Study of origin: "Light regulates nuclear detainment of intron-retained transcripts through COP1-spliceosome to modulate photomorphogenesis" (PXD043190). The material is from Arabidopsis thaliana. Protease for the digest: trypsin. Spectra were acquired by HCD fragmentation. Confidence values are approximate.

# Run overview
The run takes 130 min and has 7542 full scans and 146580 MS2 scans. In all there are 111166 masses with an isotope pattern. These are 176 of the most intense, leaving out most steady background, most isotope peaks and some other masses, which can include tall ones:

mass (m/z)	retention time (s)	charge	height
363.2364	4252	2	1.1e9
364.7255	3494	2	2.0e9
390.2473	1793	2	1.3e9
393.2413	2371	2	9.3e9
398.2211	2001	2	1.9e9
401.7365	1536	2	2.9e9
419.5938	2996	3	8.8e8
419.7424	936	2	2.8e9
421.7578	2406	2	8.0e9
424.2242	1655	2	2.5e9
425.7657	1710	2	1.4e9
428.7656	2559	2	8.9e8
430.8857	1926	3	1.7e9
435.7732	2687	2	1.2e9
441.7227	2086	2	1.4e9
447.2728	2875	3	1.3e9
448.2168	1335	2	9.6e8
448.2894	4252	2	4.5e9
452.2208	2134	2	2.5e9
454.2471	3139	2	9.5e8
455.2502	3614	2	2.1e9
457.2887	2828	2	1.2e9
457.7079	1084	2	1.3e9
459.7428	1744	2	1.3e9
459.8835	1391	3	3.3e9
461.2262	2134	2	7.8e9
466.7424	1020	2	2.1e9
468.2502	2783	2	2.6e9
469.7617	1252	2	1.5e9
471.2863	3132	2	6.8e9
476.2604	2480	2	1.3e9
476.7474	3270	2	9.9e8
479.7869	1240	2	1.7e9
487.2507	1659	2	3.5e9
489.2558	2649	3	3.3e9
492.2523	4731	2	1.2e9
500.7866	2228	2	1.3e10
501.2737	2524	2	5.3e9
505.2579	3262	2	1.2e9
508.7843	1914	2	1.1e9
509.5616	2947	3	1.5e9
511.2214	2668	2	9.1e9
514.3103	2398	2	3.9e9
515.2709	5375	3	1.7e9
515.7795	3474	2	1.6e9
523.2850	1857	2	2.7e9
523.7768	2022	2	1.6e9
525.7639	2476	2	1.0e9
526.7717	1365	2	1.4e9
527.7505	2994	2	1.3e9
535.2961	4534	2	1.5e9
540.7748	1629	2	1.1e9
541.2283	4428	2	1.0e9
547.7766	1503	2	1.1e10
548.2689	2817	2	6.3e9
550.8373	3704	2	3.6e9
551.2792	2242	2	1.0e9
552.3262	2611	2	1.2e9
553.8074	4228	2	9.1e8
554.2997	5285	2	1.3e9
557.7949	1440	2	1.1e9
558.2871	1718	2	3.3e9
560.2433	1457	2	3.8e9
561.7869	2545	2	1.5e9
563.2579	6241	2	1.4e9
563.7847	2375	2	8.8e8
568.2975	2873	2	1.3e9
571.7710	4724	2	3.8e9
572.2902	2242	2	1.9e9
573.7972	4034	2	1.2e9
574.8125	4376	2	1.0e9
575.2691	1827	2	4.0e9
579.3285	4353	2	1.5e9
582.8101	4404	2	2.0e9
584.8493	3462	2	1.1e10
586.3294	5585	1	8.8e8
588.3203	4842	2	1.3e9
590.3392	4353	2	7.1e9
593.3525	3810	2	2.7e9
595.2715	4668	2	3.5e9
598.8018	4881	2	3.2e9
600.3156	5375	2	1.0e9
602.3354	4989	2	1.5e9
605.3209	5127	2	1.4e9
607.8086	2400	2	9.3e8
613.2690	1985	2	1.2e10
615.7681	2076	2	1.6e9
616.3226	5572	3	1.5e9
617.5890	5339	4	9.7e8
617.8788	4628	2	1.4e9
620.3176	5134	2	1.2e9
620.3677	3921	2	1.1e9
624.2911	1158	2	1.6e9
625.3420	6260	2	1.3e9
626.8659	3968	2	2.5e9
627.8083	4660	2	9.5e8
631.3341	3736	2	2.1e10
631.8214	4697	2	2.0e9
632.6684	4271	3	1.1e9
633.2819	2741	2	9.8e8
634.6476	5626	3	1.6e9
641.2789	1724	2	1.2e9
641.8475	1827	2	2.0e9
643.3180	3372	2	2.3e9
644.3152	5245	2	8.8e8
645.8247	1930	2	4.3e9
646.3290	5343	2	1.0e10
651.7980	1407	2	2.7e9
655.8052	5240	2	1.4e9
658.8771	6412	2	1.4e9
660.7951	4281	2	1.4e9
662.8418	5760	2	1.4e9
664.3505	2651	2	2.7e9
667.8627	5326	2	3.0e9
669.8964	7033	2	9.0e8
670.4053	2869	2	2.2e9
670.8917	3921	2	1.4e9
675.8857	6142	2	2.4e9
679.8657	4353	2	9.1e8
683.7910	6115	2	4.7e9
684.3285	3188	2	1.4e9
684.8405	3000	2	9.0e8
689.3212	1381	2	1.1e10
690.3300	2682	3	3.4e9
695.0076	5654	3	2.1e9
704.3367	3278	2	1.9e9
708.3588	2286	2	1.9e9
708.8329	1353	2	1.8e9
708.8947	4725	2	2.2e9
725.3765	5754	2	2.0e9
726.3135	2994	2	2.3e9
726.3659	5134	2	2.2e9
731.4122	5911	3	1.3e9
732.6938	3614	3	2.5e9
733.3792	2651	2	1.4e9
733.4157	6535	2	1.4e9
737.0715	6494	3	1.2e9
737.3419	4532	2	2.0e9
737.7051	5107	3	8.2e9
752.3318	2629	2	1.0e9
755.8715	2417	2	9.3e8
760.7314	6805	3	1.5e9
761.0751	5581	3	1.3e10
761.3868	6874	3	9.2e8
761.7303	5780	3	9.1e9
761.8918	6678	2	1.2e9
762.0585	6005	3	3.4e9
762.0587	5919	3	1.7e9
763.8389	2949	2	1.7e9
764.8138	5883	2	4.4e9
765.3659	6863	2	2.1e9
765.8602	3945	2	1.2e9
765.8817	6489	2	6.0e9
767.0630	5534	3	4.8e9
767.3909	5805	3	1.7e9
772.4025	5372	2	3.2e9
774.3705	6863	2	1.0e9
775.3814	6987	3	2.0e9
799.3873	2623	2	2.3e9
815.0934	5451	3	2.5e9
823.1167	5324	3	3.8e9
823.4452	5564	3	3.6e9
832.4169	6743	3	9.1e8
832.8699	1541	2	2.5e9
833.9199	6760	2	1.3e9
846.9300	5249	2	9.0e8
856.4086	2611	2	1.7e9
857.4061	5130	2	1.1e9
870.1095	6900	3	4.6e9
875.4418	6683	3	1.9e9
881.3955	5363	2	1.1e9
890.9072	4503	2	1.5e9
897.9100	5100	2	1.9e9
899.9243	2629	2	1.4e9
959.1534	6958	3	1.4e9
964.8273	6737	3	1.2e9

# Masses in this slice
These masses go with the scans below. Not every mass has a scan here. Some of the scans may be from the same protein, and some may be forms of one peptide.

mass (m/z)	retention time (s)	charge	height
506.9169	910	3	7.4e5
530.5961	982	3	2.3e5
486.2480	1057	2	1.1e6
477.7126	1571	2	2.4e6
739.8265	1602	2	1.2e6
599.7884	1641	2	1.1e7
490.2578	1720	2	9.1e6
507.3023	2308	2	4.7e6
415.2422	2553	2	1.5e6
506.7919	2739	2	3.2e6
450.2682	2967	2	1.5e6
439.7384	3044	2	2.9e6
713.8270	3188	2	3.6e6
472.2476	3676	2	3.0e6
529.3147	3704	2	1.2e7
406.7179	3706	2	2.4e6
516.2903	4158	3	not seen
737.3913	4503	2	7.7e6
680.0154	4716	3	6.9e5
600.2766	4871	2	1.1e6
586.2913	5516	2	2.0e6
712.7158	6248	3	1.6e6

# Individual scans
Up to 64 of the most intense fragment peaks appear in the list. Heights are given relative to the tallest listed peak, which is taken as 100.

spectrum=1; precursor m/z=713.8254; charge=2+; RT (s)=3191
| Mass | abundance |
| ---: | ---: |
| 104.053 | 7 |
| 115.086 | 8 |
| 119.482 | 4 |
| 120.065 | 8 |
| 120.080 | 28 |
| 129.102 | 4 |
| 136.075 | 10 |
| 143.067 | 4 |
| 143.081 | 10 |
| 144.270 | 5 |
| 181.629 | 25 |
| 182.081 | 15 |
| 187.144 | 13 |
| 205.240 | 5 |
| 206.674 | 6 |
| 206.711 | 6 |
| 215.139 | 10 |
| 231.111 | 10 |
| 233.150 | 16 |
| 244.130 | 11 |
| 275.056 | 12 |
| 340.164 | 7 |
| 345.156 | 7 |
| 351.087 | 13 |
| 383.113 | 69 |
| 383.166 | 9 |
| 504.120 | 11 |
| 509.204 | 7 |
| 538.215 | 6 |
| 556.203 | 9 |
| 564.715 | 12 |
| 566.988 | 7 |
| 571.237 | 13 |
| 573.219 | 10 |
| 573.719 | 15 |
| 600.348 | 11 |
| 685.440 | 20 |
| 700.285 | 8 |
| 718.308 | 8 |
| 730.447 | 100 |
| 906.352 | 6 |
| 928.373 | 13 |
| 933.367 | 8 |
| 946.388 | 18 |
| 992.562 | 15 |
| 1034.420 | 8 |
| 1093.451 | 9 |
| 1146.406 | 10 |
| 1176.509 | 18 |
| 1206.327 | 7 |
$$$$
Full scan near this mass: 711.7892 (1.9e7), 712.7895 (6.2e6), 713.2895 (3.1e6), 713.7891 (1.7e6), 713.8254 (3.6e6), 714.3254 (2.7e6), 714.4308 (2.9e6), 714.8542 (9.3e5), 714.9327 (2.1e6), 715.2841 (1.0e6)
Plausible peptides:
1) AATGGGSSEGGNFTIT (90%)
Labelled peaks: 115.086 is a2, 120.065 is y1, 120.080 is Imm-F, 143.081 is b2, 215.139 is y2-H2O, 233.150 is y2, 244.130 is b3, 340.164 is b5-H2O, 700.285 is b9-H2O, 718.308 is b9, 928.373 is b12-H2O, 946.388 is b12, 1093.451 is b13, 1176.509 is b14-H2O

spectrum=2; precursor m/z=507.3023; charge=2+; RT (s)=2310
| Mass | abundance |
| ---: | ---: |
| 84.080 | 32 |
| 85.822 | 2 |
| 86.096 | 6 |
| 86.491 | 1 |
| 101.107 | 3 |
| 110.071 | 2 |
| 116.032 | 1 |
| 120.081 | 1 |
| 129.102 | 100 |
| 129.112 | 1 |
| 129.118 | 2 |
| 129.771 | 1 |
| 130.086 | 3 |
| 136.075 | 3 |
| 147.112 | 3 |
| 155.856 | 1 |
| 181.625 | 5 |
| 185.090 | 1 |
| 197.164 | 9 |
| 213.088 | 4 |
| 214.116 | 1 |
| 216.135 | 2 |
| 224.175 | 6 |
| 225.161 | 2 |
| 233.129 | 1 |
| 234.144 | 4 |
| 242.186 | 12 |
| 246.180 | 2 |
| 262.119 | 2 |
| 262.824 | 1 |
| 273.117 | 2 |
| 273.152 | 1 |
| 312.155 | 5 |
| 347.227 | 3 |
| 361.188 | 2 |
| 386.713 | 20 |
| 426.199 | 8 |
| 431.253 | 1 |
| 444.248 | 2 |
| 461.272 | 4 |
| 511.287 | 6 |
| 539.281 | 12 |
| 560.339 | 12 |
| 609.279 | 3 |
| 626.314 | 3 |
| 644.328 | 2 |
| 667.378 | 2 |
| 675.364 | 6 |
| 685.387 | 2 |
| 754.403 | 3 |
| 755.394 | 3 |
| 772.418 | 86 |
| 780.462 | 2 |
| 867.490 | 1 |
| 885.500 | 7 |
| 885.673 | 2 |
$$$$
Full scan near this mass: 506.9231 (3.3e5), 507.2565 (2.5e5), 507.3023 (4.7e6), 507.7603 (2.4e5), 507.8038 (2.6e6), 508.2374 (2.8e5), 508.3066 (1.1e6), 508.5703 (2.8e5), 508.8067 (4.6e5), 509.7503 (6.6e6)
Plausible peptides:
1) KLPDVNLSK (99%)
Labelled peaks: 84.080 is Imm-K-NH3, 86.096 is Imm-L/I, 101.107 is a1, 129.102 is y1-H2O, 130.086 is y1-NH3, 147.112 is y1, 185.090 is internal PD-CO, 213.088 is internal PD, 214.116 is internal VN, 216.135 is y2-H2O, 224.175 is b2-H2O, 225.161 is b2-NH3, 234.144 is y2, 242.186 is b2, 312.155 is internal PDV, 347.227 is y3, 386.713 is y7(2+), 426.199 is internal PDVN, 444.248 is y4-NH3, 461.272 is y4, 539.281 is internal PDVNL, 560.339 is y5, 626.314 is internal PDVNLS, 667.378 is b6, 675.364 is y6, 754.403 is y7-H2O, 755.394 is y7-NH3, 772.418 is y7, 780.462 is b7, 867.490 is b8, 885.500 is y8

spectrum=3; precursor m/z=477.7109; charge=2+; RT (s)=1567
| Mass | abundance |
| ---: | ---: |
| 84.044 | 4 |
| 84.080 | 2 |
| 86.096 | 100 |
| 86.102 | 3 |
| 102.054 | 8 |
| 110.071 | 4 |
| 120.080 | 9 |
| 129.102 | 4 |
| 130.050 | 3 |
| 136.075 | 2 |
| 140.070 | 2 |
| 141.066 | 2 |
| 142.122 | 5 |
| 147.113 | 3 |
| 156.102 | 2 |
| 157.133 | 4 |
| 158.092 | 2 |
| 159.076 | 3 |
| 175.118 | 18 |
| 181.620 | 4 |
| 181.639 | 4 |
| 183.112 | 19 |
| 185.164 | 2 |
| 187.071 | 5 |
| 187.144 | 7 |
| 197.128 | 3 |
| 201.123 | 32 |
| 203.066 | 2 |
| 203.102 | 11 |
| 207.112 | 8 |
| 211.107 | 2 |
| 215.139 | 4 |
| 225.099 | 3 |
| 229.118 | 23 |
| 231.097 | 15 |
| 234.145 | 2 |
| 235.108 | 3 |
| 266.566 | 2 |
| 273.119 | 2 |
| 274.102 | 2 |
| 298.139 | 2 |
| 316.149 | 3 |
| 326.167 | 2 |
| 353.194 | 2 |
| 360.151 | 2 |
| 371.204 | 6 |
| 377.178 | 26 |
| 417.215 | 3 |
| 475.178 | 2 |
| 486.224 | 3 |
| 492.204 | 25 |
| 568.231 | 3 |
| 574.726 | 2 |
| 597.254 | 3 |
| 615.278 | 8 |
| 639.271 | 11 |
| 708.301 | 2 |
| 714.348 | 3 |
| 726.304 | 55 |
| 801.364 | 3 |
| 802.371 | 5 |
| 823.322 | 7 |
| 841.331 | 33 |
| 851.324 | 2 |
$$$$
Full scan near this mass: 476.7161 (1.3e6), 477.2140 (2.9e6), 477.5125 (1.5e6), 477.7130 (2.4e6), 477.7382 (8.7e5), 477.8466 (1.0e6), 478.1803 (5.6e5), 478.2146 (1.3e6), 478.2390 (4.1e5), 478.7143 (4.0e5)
Plausible peptides:
1) LDSFDSDR (99%)
Labelled peaks: 86.096 is Imm-L/I, 120.080 is Imm-F, 158.092 is y1-NH3, 175.118 is y1, 201.123 is a2, 203.066 is internal DS, 207.112 is internal SF-CO, 211.107 is b2-H2O, 229.118 is b2, 235.108 is internal SF, 273.119 is y2-NH3, 298.139 is b3-H2O, 316.149 is b3, 360.151 is y3-NH3, 377.178 is y3, 475.178 is y4-NH3, 492.204 is y4, 639.271 is y5, 726.304 is y6, 823.322 is y7-H2O, 841.331 is y7

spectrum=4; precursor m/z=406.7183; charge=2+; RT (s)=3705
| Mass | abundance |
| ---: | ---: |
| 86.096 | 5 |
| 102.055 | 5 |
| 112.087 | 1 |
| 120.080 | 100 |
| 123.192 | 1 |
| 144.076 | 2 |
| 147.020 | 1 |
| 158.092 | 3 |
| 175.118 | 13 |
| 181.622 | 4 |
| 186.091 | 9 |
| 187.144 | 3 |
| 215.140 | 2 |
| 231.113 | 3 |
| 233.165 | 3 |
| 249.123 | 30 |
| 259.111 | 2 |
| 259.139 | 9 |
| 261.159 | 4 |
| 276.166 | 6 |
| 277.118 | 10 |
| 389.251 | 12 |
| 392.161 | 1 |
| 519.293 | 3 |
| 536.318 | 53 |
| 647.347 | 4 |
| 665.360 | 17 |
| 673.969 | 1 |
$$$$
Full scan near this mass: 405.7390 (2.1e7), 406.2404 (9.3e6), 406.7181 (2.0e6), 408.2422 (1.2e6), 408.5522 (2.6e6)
Plausible peptides:
1) FKLFNGS (85%)
Labelled peaks: 86.096 is Imm-L/I, 120.080 is Imm-F, 233.165 is internal LF-CO, 259.139 is b2-NH3, 261.159 is internal LF, 276.166 is b2, 277.118 is y3, 389.251 is b3, 519.293 is b4-NH3, 536.318 is b4, 647.347 is y6-H2O, 665.360 is y6

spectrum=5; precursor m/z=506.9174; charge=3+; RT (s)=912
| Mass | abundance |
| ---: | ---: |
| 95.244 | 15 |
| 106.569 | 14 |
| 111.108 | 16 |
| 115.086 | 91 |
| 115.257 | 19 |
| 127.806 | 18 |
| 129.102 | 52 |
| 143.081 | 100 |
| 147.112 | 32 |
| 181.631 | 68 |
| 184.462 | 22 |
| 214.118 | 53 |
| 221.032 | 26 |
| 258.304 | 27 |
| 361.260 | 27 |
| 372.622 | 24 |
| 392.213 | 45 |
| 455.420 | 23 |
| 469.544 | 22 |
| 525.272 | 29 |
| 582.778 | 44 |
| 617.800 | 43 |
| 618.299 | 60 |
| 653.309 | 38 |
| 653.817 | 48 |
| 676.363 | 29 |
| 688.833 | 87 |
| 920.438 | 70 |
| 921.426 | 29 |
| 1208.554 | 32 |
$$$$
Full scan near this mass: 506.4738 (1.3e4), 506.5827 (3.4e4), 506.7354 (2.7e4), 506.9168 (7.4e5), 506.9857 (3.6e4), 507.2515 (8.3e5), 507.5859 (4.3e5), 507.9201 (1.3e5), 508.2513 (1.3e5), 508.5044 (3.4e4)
Plausible peptides:
1) AAAAADKEDGGAVSSAK (90%)
Labelled peaks: 115.086 is a2, 129.102 is y1-H2O, 143.081 is b2, 147.112 is y1, 214.118 is b3, 392.213 is y4, 617.800 is y13(2+), 618.299 is y13(2+)+i, 653.309 is y14(2+), 676.363 is y8, 688.833 is y15(2+), 920.438 is y10

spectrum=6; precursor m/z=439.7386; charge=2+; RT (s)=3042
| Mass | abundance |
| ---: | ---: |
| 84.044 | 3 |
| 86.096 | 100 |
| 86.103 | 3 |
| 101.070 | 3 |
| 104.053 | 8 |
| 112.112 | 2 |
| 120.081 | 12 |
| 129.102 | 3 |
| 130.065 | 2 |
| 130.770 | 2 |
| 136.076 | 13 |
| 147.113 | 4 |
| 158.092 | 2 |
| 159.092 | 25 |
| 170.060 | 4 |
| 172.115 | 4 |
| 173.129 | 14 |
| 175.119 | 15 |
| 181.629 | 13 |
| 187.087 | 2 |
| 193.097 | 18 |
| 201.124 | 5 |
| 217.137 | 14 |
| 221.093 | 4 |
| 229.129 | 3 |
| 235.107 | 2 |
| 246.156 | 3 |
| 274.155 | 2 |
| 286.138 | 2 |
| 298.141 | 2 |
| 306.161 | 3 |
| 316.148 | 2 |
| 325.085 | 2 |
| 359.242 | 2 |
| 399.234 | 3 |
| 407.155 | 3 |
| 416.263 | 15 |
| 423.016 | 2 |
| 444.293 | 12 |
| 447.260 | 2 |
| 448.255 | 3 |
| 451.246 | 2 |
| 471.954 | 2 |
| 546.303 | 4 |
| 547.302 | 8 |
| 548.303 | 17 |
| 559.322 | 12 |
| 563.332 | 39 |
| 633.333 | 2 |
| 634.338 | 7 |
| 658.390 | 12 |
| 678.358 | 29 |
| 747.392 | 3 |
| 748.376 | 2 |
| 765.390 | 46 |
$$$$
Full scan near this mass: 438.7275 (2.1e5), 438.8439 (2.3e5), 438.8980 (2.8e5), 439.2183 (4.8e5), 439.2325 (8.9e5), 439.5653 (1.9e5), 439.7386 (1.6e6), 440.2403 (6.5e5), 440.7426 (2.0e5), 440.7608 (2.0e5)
Plausible peptides:
1) LSDFGLAR (90%)
2) ISDFGLAR (5%)
Labelled peaks, assuming the first: 86.096 is Imm-L/I, 120.081 is Imm-F, 158.092 is y1-NH3, 173.129 is a2, 175.119 is y1, 201.124 is b2, 229.129 is y2-NH3, 246.156 is y2, 298.141 is b3-H2O, 316.148 is b3, 359.242 is y3, 399.234 is y4-NH3, 407.155 is internal SDFG, 416.263 is y4, 546.303 is y5-NH3, 563.332 is y5, 678.358 is y6, 765.390 is y7

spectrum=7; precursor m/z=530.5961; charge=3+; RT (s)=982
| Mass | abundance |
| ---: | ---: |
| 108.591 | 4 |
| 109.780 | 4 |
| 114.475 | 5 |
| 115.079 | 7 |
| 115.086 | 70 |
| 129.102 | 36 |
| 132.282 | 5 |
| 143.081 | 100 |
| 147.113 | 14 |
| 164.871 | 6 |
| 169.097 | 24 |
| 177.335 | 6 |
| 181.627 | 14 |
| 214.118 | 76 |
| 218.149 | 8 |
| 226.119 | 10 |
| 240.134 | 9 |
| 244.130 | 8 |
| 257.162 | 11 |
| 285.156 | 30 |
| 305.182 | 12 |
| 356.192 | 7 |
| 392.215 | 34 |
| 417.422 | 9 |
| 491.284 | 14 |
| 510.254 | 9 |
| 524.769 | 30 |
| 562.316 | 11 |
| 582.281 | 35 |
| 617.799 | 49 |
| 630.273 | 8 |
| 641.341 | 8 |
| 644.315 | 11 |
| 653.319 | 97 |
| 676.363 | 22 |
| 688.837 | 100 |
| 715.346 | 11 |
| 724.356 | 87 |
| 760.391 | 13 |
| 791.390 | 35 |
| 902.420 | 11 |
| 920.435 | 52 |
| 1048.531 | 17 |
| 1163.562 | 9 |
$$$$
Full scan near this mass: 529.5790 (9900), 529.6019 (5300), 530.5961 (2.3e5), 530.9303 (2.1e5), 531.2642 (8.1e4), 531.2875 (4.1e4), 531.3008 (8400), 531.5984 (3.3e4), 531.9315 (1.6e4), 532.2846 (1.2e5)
Relative to scan 5, this peptide measures about 71.04 Da heavier. Recurring here: that scan's b3, y1, y4, y8, y10, y13(2+), y14(2+) and y15(2+).
Plausible peptides:
1) AAAAAADKEDGGAVSSAK (99%)
Labelled peaks: 115.086 is a2, 129.102 is y1-H2O, 143.081 is b2, 147.113 is y1, 214.118 is b3, 218.149 is y2, 244.130 is internal DK, 257.162 is a4, 285.156 is b4, 305.182 is y3, 356.192 is b5, 392.215 is y4, 491.284 is y5, 524.769 is y11(2+), 562.316 is y6, 582.281 is y12(2+), 617.799 is y13(2+), 644.315 is y14-H2O(2+), 653.319 is y14(2+), 676.363 is y8, 688.837 is y15(2+), 715.346 is y16-H2O(2+), 724.356 is y16(2+), 791.390 is y9, 902.420 is y10-H2O, 920.435 is y10, 1048.531 is y11, 1163.562 is y12

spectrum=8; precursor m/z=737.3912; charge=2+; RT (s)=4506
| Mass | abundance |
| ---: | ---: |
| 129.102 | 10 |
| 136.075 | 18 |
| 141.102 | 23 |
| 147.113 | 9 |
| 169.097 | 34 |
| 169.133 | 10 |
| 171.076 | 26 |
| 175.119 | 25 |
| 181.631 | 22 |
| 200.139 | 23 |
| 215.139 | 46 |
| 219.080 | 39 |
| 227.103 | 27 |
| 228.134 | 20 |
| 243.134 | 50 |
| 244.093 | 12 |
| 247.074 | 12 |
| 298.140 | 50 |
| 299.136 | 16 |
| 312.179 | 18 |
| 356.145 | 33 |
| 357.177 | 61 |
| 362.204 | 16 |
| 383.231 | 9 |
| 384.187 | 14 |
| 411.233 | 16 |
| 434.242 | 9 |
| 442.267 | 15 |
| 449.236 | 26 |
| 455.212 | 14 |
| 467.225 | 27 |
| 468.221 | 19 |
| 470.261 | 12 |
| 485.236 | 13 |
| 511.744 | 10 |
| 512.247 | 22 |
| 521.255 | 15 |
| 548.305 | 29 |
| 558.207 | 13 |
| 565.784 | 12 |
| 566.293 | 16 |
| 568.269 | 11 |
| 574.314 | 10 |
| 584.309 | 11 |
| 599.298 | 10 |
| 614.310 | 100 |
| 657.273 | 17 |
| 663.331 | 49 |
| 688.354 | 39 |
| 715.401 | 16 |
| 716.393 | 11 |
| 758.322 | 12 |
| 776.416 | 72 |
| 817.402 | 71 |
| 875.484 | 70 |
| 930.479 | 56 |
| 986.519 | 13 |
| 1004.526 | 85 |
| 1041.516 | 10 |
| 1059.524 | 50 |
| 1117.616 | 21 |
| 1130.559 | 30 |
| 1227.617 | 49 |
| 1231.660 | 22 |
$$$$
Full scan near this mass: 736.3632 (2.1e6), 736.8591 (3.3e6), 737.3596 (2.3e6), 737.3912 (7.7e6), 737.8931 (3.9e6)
Plausible peptides:
1) LENLEVIDVSGSAK (99%)
Labelled peaks: 129.102 is y1-H2O, 147.113 is y1, 200.139 is y2-H2O, 215.139 is a2, 243.134 is b2, 357.177 is b3, 362.204 is y4, 442.267 is a4, 449.236 is y5, 470.261 is b4, 548.305 is y6, 599.298 is b5, 663.331 is y7, 776.416 is y8, 875.484 is y9, 986.519 is y10-H2O, 1004.526 is y10, 1117.616 is y11, 1231.660 is y12

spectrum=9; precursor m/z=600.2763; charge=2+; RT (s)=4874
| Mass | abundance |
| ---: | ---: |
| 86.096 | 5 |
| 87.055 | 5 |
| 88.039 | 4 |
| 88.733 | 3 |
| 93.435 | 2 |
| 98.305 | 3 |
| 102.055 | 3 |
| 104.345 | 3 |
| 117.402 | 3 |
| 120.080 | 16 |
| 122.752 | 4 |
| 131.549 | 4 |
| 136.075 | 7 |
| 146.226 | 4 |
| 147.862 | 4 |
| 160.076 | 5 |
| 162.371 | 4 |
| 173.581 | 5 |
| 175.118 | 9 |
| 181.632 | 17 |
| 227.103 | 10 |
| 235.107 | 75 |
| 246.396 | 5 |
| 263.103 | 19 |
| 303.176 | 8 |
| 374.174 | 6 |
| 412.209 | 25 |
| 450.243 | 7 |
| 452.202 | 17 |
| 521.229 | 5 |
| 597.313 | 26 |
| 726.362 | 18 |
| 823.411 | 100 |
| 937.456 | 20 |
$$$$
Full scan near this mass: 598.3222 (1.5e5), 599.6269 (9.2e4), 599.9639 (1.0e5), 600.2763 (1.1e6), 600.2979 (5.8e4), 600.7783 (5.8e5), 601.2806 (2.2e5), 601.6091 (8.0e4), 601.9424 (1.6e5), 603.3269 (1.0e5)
Plausible peptides:
1) DFNPEFFQR (99%)
Labelled peaks: 87.055 is Imm-N, 88.039 is a1, 102.055 is Imm-E, 120.080 is Imm-F, 175.118 is y1, 227.103 is internal PE, 235.107 is a2, 263.103 is b2, 303.176 is y2, 374.174 is internal PEF, 412.209 is y6(2+), 450.243 is y3, 597.313 is y4, 726.362 is y5, 823.411 is y6, 937.456 is y7

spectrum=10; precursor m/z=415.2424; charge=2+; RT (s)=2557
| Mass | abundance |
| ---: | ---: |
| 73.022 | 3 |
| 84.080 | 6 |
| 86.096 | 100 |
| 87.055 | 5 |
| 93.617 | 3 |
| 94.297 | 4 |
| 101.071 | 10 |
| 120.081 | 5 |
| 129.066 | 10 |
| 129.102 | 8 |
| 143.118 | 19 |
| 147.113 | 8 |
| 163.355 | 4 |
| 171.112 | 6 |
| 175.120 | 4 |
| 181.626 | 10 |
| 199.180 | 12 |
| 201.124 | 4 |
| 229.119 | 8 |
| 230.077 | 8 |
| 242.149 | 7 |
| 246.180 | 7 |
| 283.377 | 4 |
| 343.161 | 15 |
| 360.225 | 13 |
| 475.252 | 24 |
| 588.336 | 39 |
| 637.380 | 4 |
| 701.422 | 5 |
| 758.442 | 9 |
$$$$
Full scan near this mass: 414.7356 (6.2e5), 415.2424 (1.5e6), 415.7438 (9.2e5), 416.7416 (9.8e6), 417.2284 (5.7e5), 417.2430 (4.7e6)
Plausible peptides:
1) AGLLDNVK (99%)
Labelled peaks: 84.080 is Imm-K-NH3, 86.096 is Imm-L/I, 87.055 is Imm-N, 101.071 is a2, 129.066 is b2, 129.102 is y1-H2O, 143.118 is internal GL-CO, 147.113 is y1, 171.112 is internal GL, 201.124 is internal LD-CO, 229.119 is internal LD, 230.077 is internal DN, 242.149 is b3, 246.180 is y2, 343.161 is internal LDN, 360.225 is y3, 475.252 is y4, 588.336 is y5, 701.422 is y6, 758.442 is y7

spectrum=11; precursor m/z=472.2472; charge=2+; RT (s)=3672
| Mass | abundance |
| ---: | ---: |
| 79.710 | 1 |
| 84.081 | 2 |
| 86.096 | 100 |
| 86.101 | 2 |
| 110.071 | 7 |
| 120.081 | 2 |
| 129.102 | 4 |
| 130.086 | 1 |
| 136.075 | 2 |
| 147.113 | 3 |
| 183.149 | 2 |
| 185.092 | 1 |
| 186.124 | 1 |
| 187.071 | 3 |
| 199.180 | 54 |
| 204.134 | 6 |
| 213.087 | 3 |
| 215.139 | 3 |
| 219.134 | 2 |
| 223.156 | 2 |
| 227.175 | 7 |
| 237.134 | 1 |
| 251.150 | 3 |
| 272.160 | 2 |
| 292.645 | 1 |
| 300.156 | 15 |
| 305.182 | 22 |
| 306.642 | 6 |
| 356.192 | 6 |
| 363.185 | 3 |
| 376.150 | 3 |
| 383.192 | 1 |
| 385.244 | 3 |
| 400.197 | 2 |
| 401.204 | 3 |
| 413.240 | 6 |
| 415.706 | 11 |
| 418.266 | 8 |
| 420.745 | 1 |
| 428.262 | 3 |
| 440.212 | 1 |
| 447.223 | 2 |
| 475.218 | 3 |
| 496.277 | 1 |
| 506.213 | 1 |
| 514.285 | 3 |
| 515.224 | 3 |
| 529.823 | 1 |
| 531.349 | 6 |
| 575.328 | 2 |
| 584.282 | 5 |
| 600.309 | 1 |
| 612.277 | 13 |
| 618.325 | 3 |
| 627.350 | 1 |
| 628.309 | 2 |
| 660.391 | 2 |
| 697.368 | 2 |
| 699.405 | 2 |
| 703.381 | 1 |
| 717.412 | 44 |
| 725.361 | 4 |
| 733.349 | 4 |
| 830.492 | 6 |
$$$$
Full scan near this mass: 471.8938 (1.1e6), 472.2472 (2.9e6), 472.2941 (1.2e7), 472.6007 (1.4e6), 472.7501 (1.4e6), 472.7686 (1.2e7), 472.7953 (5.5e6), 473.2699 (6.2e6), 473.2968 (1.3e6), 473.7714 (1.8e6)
Plausible peptides:
1) IPDYVHIS (65%)
Labelled peaks: 86.096 is Imm-L/I, 110.071 is Imm-H, 136.075 is Imm-Y, 183.149 is a2, 219.134 is y2, 356.192 is y3, 363.185 is b6(2+), 376.150 is internal PDY, 400.197 is internal YVH, 415.706 is y7(2+), 475.218 is internal PDYV, 515.224 is internal DYVH, 600.309 is y5-H2O, 612.277 is internal PDYVH, 618.325 is y5, 697.368 is a6, 725.361 is b6, 733.349 is y6

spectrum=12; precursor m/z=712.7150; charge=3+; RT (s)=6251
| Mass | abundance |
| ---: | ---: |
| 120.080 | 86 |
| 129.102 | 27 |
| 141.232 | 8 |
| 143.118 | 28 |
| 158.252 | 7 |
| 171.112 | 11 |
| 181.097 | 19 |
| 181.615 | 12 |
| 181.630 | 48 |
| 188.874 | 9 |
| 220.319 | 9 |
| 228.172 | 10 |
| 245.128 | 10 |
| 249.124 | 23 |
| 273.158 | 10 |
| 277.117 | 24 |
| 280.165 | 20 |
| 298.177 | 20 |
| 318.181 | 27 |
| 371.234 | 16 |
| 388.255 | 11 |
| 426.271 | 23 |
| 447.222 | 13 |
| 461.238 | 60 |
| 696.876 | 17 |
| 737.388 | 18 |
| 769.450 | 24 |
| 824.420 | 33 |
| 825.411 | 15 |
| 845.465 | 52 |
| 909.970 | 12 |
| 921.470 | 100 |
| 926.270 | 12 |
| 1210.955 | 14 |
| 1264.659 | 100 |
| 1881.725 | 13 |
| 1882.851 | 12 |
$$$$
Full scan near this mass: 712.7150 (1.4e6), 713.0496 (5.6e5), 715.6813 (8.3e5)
Plausible peptides:
1) GLFEPTVKPFVPSFSDQLK (99%)
Labelled peaks: 120.080 is Imm-F, 129.102 is y1-H2O, 143.118 is a2, 171.112 is b2, 228.172 is internal VK, 245.128 is internal PF, 249.124 is internal FE-CO, 277.117 is internal FE, 280.165 is internal PTV-H2O, 298.177 is internal PTV, 318.181 is b3, 371.234 is y3-NH3, 388.255 is y3, 426.271 is internal PTVK, 447.222 is b4, 461.238 is y8(2+), 696.876 is y12(2+), 737.388 is y6, 824.420 is y7, 845.465 is y15(2+), 909.970 is y16(2+), 921.470 is y8, 1264.659 is y11

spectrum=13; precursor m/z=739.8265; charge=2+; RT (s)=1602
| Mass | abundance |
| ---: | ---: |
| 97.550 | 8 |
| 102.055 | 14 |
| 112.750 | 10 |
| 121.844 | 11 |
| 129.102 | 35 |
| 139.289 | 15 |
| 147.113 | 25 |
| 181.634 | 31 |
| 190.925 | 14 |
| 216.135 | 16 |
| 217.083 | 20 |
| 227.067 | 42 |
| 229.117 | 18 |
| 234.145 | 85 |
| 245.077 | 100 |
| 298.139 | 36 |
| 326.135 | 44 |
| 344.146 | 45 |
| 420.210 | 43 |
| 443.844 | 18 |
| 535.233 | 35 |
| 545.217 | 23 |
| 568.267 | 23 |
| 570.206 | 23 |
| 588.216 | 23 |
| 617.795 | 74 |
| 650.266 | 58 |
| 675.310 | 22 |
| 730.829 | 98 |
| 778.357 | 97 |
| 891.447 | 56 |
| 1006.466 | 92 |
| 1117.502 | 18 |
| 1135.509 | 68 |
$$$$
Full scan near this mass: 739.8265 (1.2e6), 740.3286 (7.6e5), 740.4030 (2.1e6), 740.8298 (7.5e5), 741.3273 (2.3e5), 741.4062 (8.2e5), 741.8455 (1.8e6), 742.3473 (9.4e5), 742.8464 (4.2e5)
Plausible peptides:
1) EDVEDIKDDGESK (99%)
Labelled peaks: 102.055 is a1, 129.102 is y1-H2O, 147.113 is y1, 216.135 is y2-H2O, 217.083 is a2, 227.067 is b2-H2O, 229.117 is internal VE, 234.145 is y2, 245.077 is b2, 326.135 is b3-H2O, 344.146 is b3, 420.210 is y4, 535.233 is y5, 568.267 is y10(2+), 570.206 is b5-H2O, 588.216 is b5, 617.795 is y11(2+), 650.266 is y6, 675.310 is y12(2+), 730.829 is p-H2O(2+), 778.357 is y7, 891.447 is y8, 1006.466 is y9, 1117.502 is y10-H2O, 1135.509 is y10

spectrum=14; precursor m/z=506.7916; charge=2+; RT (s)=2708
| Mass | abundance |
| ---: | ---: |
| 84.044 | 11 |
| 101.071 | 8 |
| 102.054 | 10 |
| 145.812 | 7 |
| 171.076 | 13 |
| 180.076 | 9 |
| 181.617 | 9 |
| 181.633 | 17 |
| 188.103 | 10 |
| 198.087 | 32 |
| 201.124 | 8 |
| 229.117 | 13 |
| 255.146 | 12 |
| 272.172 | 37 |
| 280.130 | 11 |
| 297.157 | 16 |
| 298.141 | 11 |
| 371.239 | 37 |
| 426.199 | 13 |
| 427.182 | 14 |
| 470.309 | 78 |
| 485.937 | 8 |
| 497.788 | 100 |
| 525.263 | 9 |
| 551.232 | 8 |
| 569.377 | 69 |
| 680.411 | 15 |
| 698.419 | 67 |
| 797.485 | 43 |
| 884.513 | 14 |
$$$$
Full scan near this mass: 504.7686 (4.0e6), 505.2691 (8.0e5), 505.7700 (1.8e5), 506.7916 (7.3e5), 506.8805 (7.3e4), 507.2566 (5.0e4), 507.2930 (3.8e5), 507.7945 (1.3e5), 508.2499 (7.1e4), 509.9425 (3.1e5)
Plausible peptides:
1) QSVEVVVPR (99%)
Labelled peaks: 84.044 is Imm-E-H2O, 101.071 is a1, 102.054 is Imm-E, 188.103 is a2, 198.087 is b2-H2O, 201.124 is internal VE-CO, 229.117 is internal VE, 255.146 is y2-NH3, 272.172 is y2, 297.157 is b3-H2O, 298.141 is b3-NH3, 371.239 is y3, 426.199 is b4-H2O, 427.182 is b4-NH3, 470.309 is y4, 497.788 is p-H2O(2+), 525.263 is b5-H2O, 569.377 is y5, 680.411 is y6-H2O, 698.419 is y6, 797.485 is y7, 884.513 is y8

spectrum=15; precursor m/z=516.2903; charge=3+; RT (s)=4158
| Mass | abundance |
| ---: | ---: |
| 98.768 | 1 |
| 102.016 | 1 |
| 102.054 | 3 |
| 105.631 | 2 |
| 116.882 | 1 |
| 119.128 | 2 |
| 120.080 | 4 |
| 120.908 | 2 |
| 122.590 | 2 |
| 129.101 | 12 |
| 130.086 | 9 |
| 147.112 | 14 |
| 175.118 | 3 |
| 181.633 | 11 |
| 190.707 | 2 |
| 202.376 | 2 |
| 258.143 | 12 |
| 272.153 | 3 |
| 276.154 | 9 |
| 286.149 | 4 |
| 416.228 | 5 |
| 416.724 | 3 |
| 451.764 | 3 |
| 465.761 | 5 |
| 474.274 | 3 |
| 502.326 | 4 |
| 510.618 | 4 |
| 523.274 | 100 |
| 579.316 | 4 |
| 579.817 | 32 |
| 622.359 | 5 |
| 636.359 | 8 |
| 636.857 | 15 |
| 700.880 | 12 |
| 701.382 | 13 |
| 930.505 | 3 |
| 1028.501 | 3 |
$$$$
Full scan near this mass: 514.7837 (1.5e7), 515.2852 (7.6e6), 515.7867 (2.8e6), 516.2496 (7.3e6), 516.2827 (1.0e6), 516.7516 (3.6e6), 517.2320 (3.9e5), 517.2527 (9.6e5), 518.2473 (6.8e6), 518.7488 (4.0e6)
Plausible peptides:
1) RREEIFVDIIEK (99%)
Labelled peaks: 102.054 is Imm-E, 120.080 is Imm-F, 129.101 is y1-H2O, 130.086 is y1-NH3, 147.112 is y1, 258.143 is y2-H2O, 276.154 is y2, 286.149 is b4(2+), 416.228 is b6(2+), 465.761 is b7(2+), 502.326 is y4, 510.618 is p-NH3(3+), 523.274 is b8(2+), 579.817 is b9(2+), 636.359 is b10(2+), 700.880 is b11(2+), 701.382 is b11(2+)+i, 930.505 is b7, 1028.501 is b8-NH3

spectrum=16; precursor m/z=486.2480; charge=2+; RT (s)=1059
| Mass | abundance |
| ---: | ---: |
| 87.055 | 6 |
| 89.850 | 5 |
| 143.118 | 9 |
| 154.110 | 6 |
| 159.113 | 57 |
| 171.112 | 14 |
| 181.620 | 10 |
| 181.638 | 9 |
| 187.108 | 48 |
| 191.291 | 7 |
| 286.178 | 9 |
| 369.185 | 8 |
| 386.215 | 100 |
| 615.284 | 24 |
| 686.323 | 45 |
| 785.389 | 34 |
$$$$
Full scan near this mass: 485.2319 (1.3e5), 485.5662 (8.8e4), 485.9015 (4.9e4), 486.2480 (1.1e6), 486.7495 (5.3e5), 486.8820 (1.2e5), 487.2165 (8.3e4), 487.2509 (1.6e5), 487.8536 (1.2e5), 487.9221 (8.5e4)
Plausible peptides:
1) SVVANDPGGR (90%)
Labelled peaks: 87.055 is Imm-N, 143.118 is internal VA-CO, 159.113 is a2, 171.112 is internal VA, 187.108 is b2, 286.178 is b3, 369.185 is y4-NH3, 386.215 is y4, 615.284 is y6, 686.323 is y7, 785.389 is y8

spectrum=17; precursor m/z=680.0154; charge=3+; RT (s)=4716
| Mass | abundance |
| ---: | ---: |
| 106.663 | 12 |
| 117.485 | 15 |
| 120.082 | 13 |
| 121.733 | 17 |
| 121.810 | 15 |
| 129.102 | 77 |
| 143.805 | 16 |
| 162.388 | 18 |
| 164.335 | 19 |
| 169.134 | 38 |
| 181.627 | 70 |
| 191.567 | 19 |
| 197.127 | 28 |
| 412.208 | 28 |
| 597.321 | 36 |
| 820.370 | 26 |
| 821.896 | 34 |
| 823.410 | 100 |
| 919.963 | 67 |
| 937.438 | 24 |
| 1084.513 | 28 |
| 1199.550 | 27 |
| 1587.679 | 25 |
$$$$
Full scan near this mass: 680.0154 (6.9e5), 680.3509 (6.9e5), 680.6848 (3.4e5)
Relative to scan 9, this peptide measures about 838.49 Da heavier. Shared peaks include that scan's y4, y6, y6(2+) and y7.
Plausible peptides:
1) KAPVLSDKDFNPEFFQR (90%)
Labelled peaks: 120.082 is Imm-F, 169.134 is internal PV-CO, 197.127 is internal PV, 412.208 is y6(2+), 597.321 is y4, 821.896 is y13(2+), 823.410 is y6, 919.963 is y15(2+), 937.438 is y7, 1084.513 is y8, 1199.550 is y9

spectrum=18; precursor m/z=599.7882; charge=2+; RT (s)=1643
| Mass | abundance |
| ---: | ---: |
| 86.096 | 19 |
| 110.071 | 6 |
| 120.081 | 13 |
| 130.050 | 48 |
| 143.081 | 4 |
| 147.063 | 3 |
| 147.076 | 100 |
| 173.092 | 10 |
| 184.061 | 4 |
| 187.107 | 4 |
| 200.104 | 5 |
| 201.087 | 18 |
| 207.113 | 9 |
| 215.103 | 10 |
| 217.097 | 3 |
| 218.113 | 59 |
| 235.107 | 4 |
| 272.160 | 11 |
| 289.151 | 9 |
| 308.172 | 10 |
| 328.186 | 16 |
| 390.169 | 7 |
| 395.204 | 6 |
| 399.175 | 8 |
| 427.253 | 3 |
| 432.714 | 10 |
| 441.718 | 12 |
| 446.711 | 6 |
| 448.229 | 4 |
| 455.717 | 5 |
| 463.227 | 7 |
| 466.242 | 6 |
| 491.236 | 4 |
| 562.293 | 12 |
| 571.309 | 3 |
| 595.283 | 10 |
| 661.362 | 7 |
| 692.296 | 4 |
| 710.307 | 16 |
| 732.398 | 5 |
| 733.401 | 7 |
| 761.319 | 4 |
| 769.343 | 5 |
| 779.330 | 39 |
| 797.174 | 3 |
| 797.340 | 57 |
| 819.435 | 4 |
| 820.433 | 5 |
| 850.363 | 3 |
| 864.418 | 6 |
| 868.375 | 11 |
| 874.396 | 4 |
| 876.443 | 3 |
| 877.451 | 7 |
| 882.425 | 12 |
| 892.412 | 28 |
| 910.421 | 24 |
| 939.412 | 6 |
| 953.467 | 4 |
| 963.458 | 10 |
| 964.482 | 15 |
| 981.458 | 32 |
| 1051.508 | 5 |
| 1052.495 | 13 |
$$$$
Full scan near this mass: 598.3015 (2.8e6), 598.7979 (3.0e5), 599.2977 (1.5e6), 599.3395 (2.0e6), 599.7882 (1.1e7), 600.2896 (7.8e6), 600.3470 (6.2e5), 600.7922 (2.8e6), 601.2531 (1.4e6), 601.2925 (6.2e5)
Plausible peptides:
1) LGHSAEDSIAAQ (99%)
Labelled peaks: 86.096 is Imm-L/I, 110.071 is Imm-H, 130.050 is y1-NH3, 143.081 is internal AA, 147.076 is y1, 200.104 is y2-H2O, 201.087 is y2-NH3, 218.113 is y2, 272.160 is internal SIA, 289.151 is y3, 308.172 is b3, 390.169 is b8-H2O(2+), 395.204 is b4, 399.175 is b8(2+), 446.711 is b9-H2O(2+), 448.229 is b5-H2O, 455.717 is b9(2+), 466.242 is b5, 491.236 is b10(2+), 595.283 is b6, 692.296 is b7-H2O, 710.307 is b7, 769.343 is a8, 779.330 is b8-H2O, 797.340 is b8, 882.425 is a9, 892.412 is b9-H2O, 910.421 is b9, 953.467 is a10, 963.458 is b10-H2O, 981.458 is b10, 1052.495 is b11

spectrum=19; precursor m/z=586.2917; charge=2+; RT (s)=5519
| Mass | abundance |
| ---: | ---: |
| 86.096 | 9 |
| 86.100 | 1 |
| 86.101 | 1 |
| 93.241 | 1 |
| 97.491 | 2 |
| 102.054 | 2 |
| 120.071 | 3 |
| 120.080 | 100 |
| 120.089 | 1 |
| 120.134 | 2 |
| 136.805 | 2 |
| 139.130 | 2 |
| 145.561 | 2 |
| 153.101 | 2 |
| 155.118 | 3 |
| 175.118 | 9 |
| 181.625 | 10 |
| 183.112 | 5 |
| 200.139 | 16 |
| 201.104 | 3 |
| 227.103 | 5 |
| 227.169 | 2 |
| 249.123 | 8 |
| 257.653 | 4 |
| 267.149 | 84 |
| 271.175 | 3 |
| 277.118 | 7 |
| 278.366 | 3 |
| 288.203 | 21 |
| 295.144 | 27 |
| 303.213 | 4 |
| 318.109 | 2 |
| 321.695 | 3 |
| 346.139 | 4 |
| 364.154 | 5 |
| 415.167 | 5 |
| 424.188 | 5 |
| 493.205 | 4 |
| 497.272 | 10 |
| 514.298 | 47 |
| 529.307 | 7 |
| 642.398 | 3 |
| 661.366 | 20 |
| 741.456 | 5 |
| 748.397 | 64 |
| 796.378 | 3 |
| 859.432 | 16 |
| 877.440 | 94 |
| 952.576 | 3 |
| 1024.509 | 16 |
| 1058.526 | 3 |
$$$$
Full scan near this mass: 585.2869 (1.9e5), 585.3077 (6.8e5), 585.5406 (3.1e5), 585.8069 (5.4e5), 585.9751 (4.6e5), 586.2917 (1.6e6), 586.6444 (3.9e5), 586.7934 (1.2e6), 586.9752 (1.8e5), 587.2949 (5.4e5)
Plausible peptides:
1) FFESFPELR (99%)
Labelled peaks: 86.096 is Imm-L/I, 102.054 is Imm-E, 120.080 is Imm-F, 175.118 is y1, 227.103 is internal PE, 249.123 is internal FE-CO, 257.653 is y4(2+), 267.149 is a2, 271.175 is y2-NH3, 277.118 is internal FE, 288.203 is y2, 295.144 is b2, 424.188 is b3, 493.205 is b4-H2O, 497.272 is y4-NH3, 514.298 is y4, 661.366 is y5, 748.397 is y6, 859.432 is y7-H2O, 877.440 is y7, 1024.509 is y8

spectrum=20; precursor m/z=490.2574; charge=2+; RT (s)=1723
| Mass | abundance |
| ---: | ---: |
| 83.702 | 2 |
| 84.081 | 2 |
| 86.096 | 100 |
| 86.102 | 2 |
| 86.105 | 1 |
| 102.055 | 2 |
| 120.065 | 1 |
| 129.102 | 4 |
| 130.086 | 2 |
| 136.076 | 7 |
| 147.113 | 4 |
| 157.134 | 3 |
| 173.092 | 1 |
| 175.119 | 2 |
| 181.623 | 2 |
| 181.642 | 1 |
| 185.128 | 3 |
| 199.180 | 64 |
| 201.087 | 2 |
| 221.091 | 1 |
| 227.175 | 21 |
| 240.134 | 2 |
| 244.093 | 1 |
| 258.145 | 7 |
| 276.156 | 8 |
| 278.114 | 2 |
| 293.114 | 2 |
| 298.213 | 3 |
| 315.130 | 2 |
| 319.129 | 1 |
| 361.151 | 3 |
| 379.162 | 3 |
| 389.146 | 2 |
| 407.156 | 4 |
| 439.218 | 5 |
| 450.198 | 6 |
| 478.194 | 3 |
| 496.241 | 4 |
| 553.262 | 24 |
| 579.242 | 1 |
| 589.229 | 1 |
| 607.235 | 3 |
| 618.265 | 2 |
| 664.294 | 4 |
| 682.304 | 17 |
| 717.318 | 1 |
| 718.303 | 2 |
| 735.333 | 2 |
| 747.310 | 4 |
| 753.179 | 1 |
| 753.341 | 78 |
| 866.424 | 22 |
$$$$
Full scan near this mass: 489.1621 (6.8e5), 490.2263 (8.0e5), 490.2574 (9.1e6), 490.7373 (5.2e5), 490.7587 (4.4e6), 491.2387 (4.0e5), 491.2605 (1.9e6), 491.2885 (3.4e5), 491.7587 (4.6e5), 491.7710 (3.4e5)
Plausible peptides:
1) ILAEGGYEK (99%)
Labelled peaks: 84.081 is Imm-K-NH3, 86.096 is Imm-L/I, 102.055 is Imm-E, 129.102 is y1-H2O, 130.086 is y1-NH3, 136.076 is Imm-Y, 147.113 is y1, 157.134 is internal LA-CO, 173.092 is internal AE-CO, 185.128 is internal LA, 199.180 is a2, 201.087 is internal AE, 221.091 is internal GY, 227.175 is b2, 244.093 is internal EGG, 258.145 is y2-H2O, 276.156 is y2, 278.114 is internal GGY, 293.114 is internal YE, 298.213 is b3, 315.130 is internal AEGG, 407.156 is internal EGGY, 439.218 is y3, 496.241 is y4, 553.262 is y5, 664.294 is y6-H2O, 682.304 is y6, 735.333 is y7-H2O, 753.341 is y7, 866.424 is y8

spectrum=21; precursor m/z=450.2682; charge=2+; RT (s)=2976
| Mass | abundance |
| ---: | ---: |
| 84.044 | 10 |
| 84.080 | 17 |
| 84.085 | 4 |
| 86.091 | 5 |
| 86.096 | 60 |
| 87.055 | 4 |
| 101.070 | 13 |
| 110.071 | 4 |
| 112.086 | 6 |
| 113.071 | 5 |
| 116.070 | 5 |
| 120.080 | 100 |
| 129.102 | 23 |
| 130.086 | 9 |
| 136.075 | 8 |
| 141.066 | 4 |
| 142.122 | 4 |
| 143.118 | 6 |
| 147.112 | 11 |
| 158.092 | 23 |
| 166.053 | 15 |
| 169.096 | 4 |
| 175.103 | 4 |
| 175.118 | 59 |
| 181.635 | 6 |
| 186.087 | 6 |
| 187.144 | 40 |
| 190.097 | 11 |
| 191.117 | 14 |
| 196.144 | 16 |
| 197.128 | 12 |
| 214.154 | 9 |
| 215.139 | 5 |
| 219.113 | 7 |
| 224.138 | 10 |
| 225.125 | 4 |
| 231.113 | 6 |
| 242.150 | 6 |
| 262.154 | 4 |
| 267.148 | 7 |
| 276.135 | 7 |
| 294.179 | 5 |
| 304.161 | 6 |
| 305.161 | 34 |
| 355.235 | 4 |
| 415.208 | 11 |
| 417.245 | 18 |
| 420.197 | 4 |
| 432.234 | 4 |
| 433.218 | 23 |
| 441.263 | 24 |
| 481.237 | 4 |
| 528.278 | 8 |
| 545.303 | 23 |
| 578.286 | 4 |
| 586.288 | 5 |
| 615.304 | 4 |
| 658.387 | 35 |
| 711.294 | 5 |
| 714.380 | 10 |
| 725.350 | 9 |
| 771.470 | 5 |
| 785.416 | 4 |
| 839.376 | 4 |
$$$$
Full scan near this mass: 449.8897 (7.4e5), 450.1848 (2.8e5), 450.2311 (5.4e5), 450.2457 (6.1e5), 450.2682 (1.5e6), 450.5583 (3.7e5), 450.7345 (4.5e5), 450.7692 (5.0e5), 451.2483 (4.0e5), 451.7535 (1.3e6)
Plausible peptides:
1) QLLQLER (99%)
Labelled peaks: 84.044 is Imm-E-H2O, 86.096 is Imm-L/I, 101.070 is a1, 112.086 is Imm-R-NH3, 158.092 is y1-NH3, 175.118 is y1, 214.154 is a2, 224.138 is b2-H2O, 225.125 is b2-NH3, 242.150 is b2, 304.161 is y2, 355.235 is b3, 417.245 is y3, 441.263 is p-H2O(2+), 528.278 is y4-NH3, 545.303 is y4, 658.387 is y5, 771.470 is y6

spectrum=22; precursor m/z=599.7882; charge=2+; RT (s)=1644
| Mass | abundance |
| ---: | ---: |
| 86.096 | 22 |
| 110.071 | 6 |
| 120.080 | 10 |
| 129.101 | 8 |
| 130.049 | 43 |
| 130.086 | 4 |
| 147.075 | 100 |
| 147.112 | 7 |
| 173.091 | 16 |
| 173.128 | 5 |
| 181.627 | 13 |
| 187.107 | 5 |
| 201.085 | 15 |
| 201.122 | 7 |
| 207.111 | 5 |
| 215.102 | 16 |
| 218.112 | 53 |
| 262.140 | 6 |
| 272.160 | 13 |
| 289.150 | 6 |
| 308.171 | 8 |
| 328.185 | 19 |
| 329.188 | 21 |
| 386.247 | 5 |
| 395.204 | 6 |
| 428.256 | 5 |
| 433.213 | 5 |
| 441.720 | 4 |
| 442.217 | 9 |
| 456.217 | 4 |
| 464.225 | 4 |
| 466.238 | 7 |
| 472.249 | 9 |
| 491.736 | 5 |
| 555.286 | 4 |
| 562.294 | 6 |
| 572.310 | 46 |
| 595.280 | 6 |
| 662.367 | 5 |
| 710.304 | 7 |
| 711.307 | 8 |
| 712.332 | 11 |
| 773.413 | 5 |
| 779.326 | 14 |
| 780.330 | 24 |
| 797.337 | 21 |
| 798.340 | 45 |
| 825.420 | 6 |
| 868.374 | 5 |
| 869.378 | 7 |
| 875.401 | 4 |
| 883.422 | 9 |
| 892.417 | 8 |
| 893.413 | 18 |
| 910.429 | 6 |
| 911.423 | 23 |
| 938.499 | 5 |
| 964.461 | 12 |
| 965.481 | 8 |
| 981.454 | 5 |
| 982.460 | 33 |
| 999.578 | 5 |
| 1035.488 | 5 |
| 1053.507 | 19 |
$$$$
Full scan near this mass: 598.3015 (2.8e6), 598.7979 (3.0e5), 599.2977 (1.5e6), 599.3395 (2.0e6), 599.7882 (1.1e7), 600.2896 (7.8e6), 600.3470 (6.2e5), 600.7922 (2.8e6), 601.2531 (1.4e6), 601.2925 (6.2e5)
Same precursor as scan 18 and at about the same time. The peaks in common include that scan's b6, b7, b8, b9, b10, y1, y2 and y3.
Plausible peptides:
1) LGHSAEDSIAAQ (99%)
Labelled peaks: 86.096 is Imm-L/I, 110.071 is Imm-H, 130.049 is y1-NH3, 147.075 is y1, 173.128 is internal SI-CO, 201.085 is y2-NH3, 201.122 is internal SI, 218.112 is y2, 272.160 is internal SIA, 289.150 is y3, 308.171 is b3, 395.204 is b4, 466.238 is b5, 595.280 is b6, 710.304 is b7, 779.326 is b8-H2O, 797.337 is b8, 892.417 is b9-H2O, 910.429 is b9, 981.454 is b10

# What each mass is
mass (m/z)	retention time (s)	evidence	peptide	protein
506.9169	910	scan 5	AAAAADKEDGGAVSSAK	TOC159
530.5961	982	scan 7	AAAAAADKEDGGAVSSAK	TOC159
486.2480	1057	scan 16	SVVANDPGGR	AP4M
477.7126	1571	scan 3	LDSFDSDR	AP4M
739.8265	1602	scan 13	EDVEDIKDDGESK	TOC159
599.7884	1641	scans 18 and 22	LGHSAEDSIAAQ	TOC159
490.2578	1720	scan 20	ILAEGGYEK	FIP1
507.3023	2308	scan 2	KLPDVNLSK	At2g02160
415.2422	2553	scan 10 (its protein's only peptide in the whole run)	AGLLDNVK	TET8 (rests on one peptide)
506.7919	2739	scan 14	QSVEVVVPR	TOR1
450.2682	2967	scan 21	QLLQLER	TOR1
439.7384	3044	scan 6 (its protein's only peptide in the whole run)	LSDFGLAR	hypothetical protein (A0A7G2EJB3) (or a close relative) (rests on one peptide)
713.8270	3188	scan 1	AATGGGSSEGGNFTIT	TOC159
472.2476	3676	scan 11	IPDYVHIS (uncertain)	SRK2B (or a close relative), if the peptide is right
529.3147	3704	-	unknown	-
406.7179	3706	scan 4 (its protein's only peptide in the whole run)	FKLFNGS	HAG1 (rests on one peptide)
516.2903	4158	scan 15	RREEIFVDIIEK	AP4M
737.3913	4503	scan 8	LENLEVIDVSGSAK	At5g45510
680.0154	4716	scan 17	KAPVLSDKDFNPEFFQR	TOR1
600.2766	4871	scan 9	DFNPEFFQR	TOR1
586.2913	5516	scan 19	FFESFPELR	At5g45510
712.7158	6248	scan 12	GLFEPTVKPFVPSFSDQLK	At5g45510

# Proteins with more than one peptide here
- Scans 1, 5, 7, 13, 18 and 22: 5 peptides of Translocase of chloroplast 159, chloroplastic (TOC159, O81283). These scans cover residues 32-49, 145-157, 712-727 and 804-815 of its 1503 residues.
- Scans 3, 15 and 16: 3 peptides of AP-4 complex subunit mu (AP4M, Q9SB50). These scans cover residues 173-194 and 267-274 of its 451 residues.
- Scans 8, 12 and 19: 3 peptides of Probable disease resistance protein At5g45510 (At5g45510, Q8VZC7). These scans cover residues 635-653, 696-704 and 905-918 of its 1222 residues.
- Scans 9, 14, 17 and 21: 4 peptides of Microtubule-associated protein TORTIFOLIA1 (TOR1, Q9T041). These scans cover residues 392-408, 413-421 and 513-519 of its 864 residues.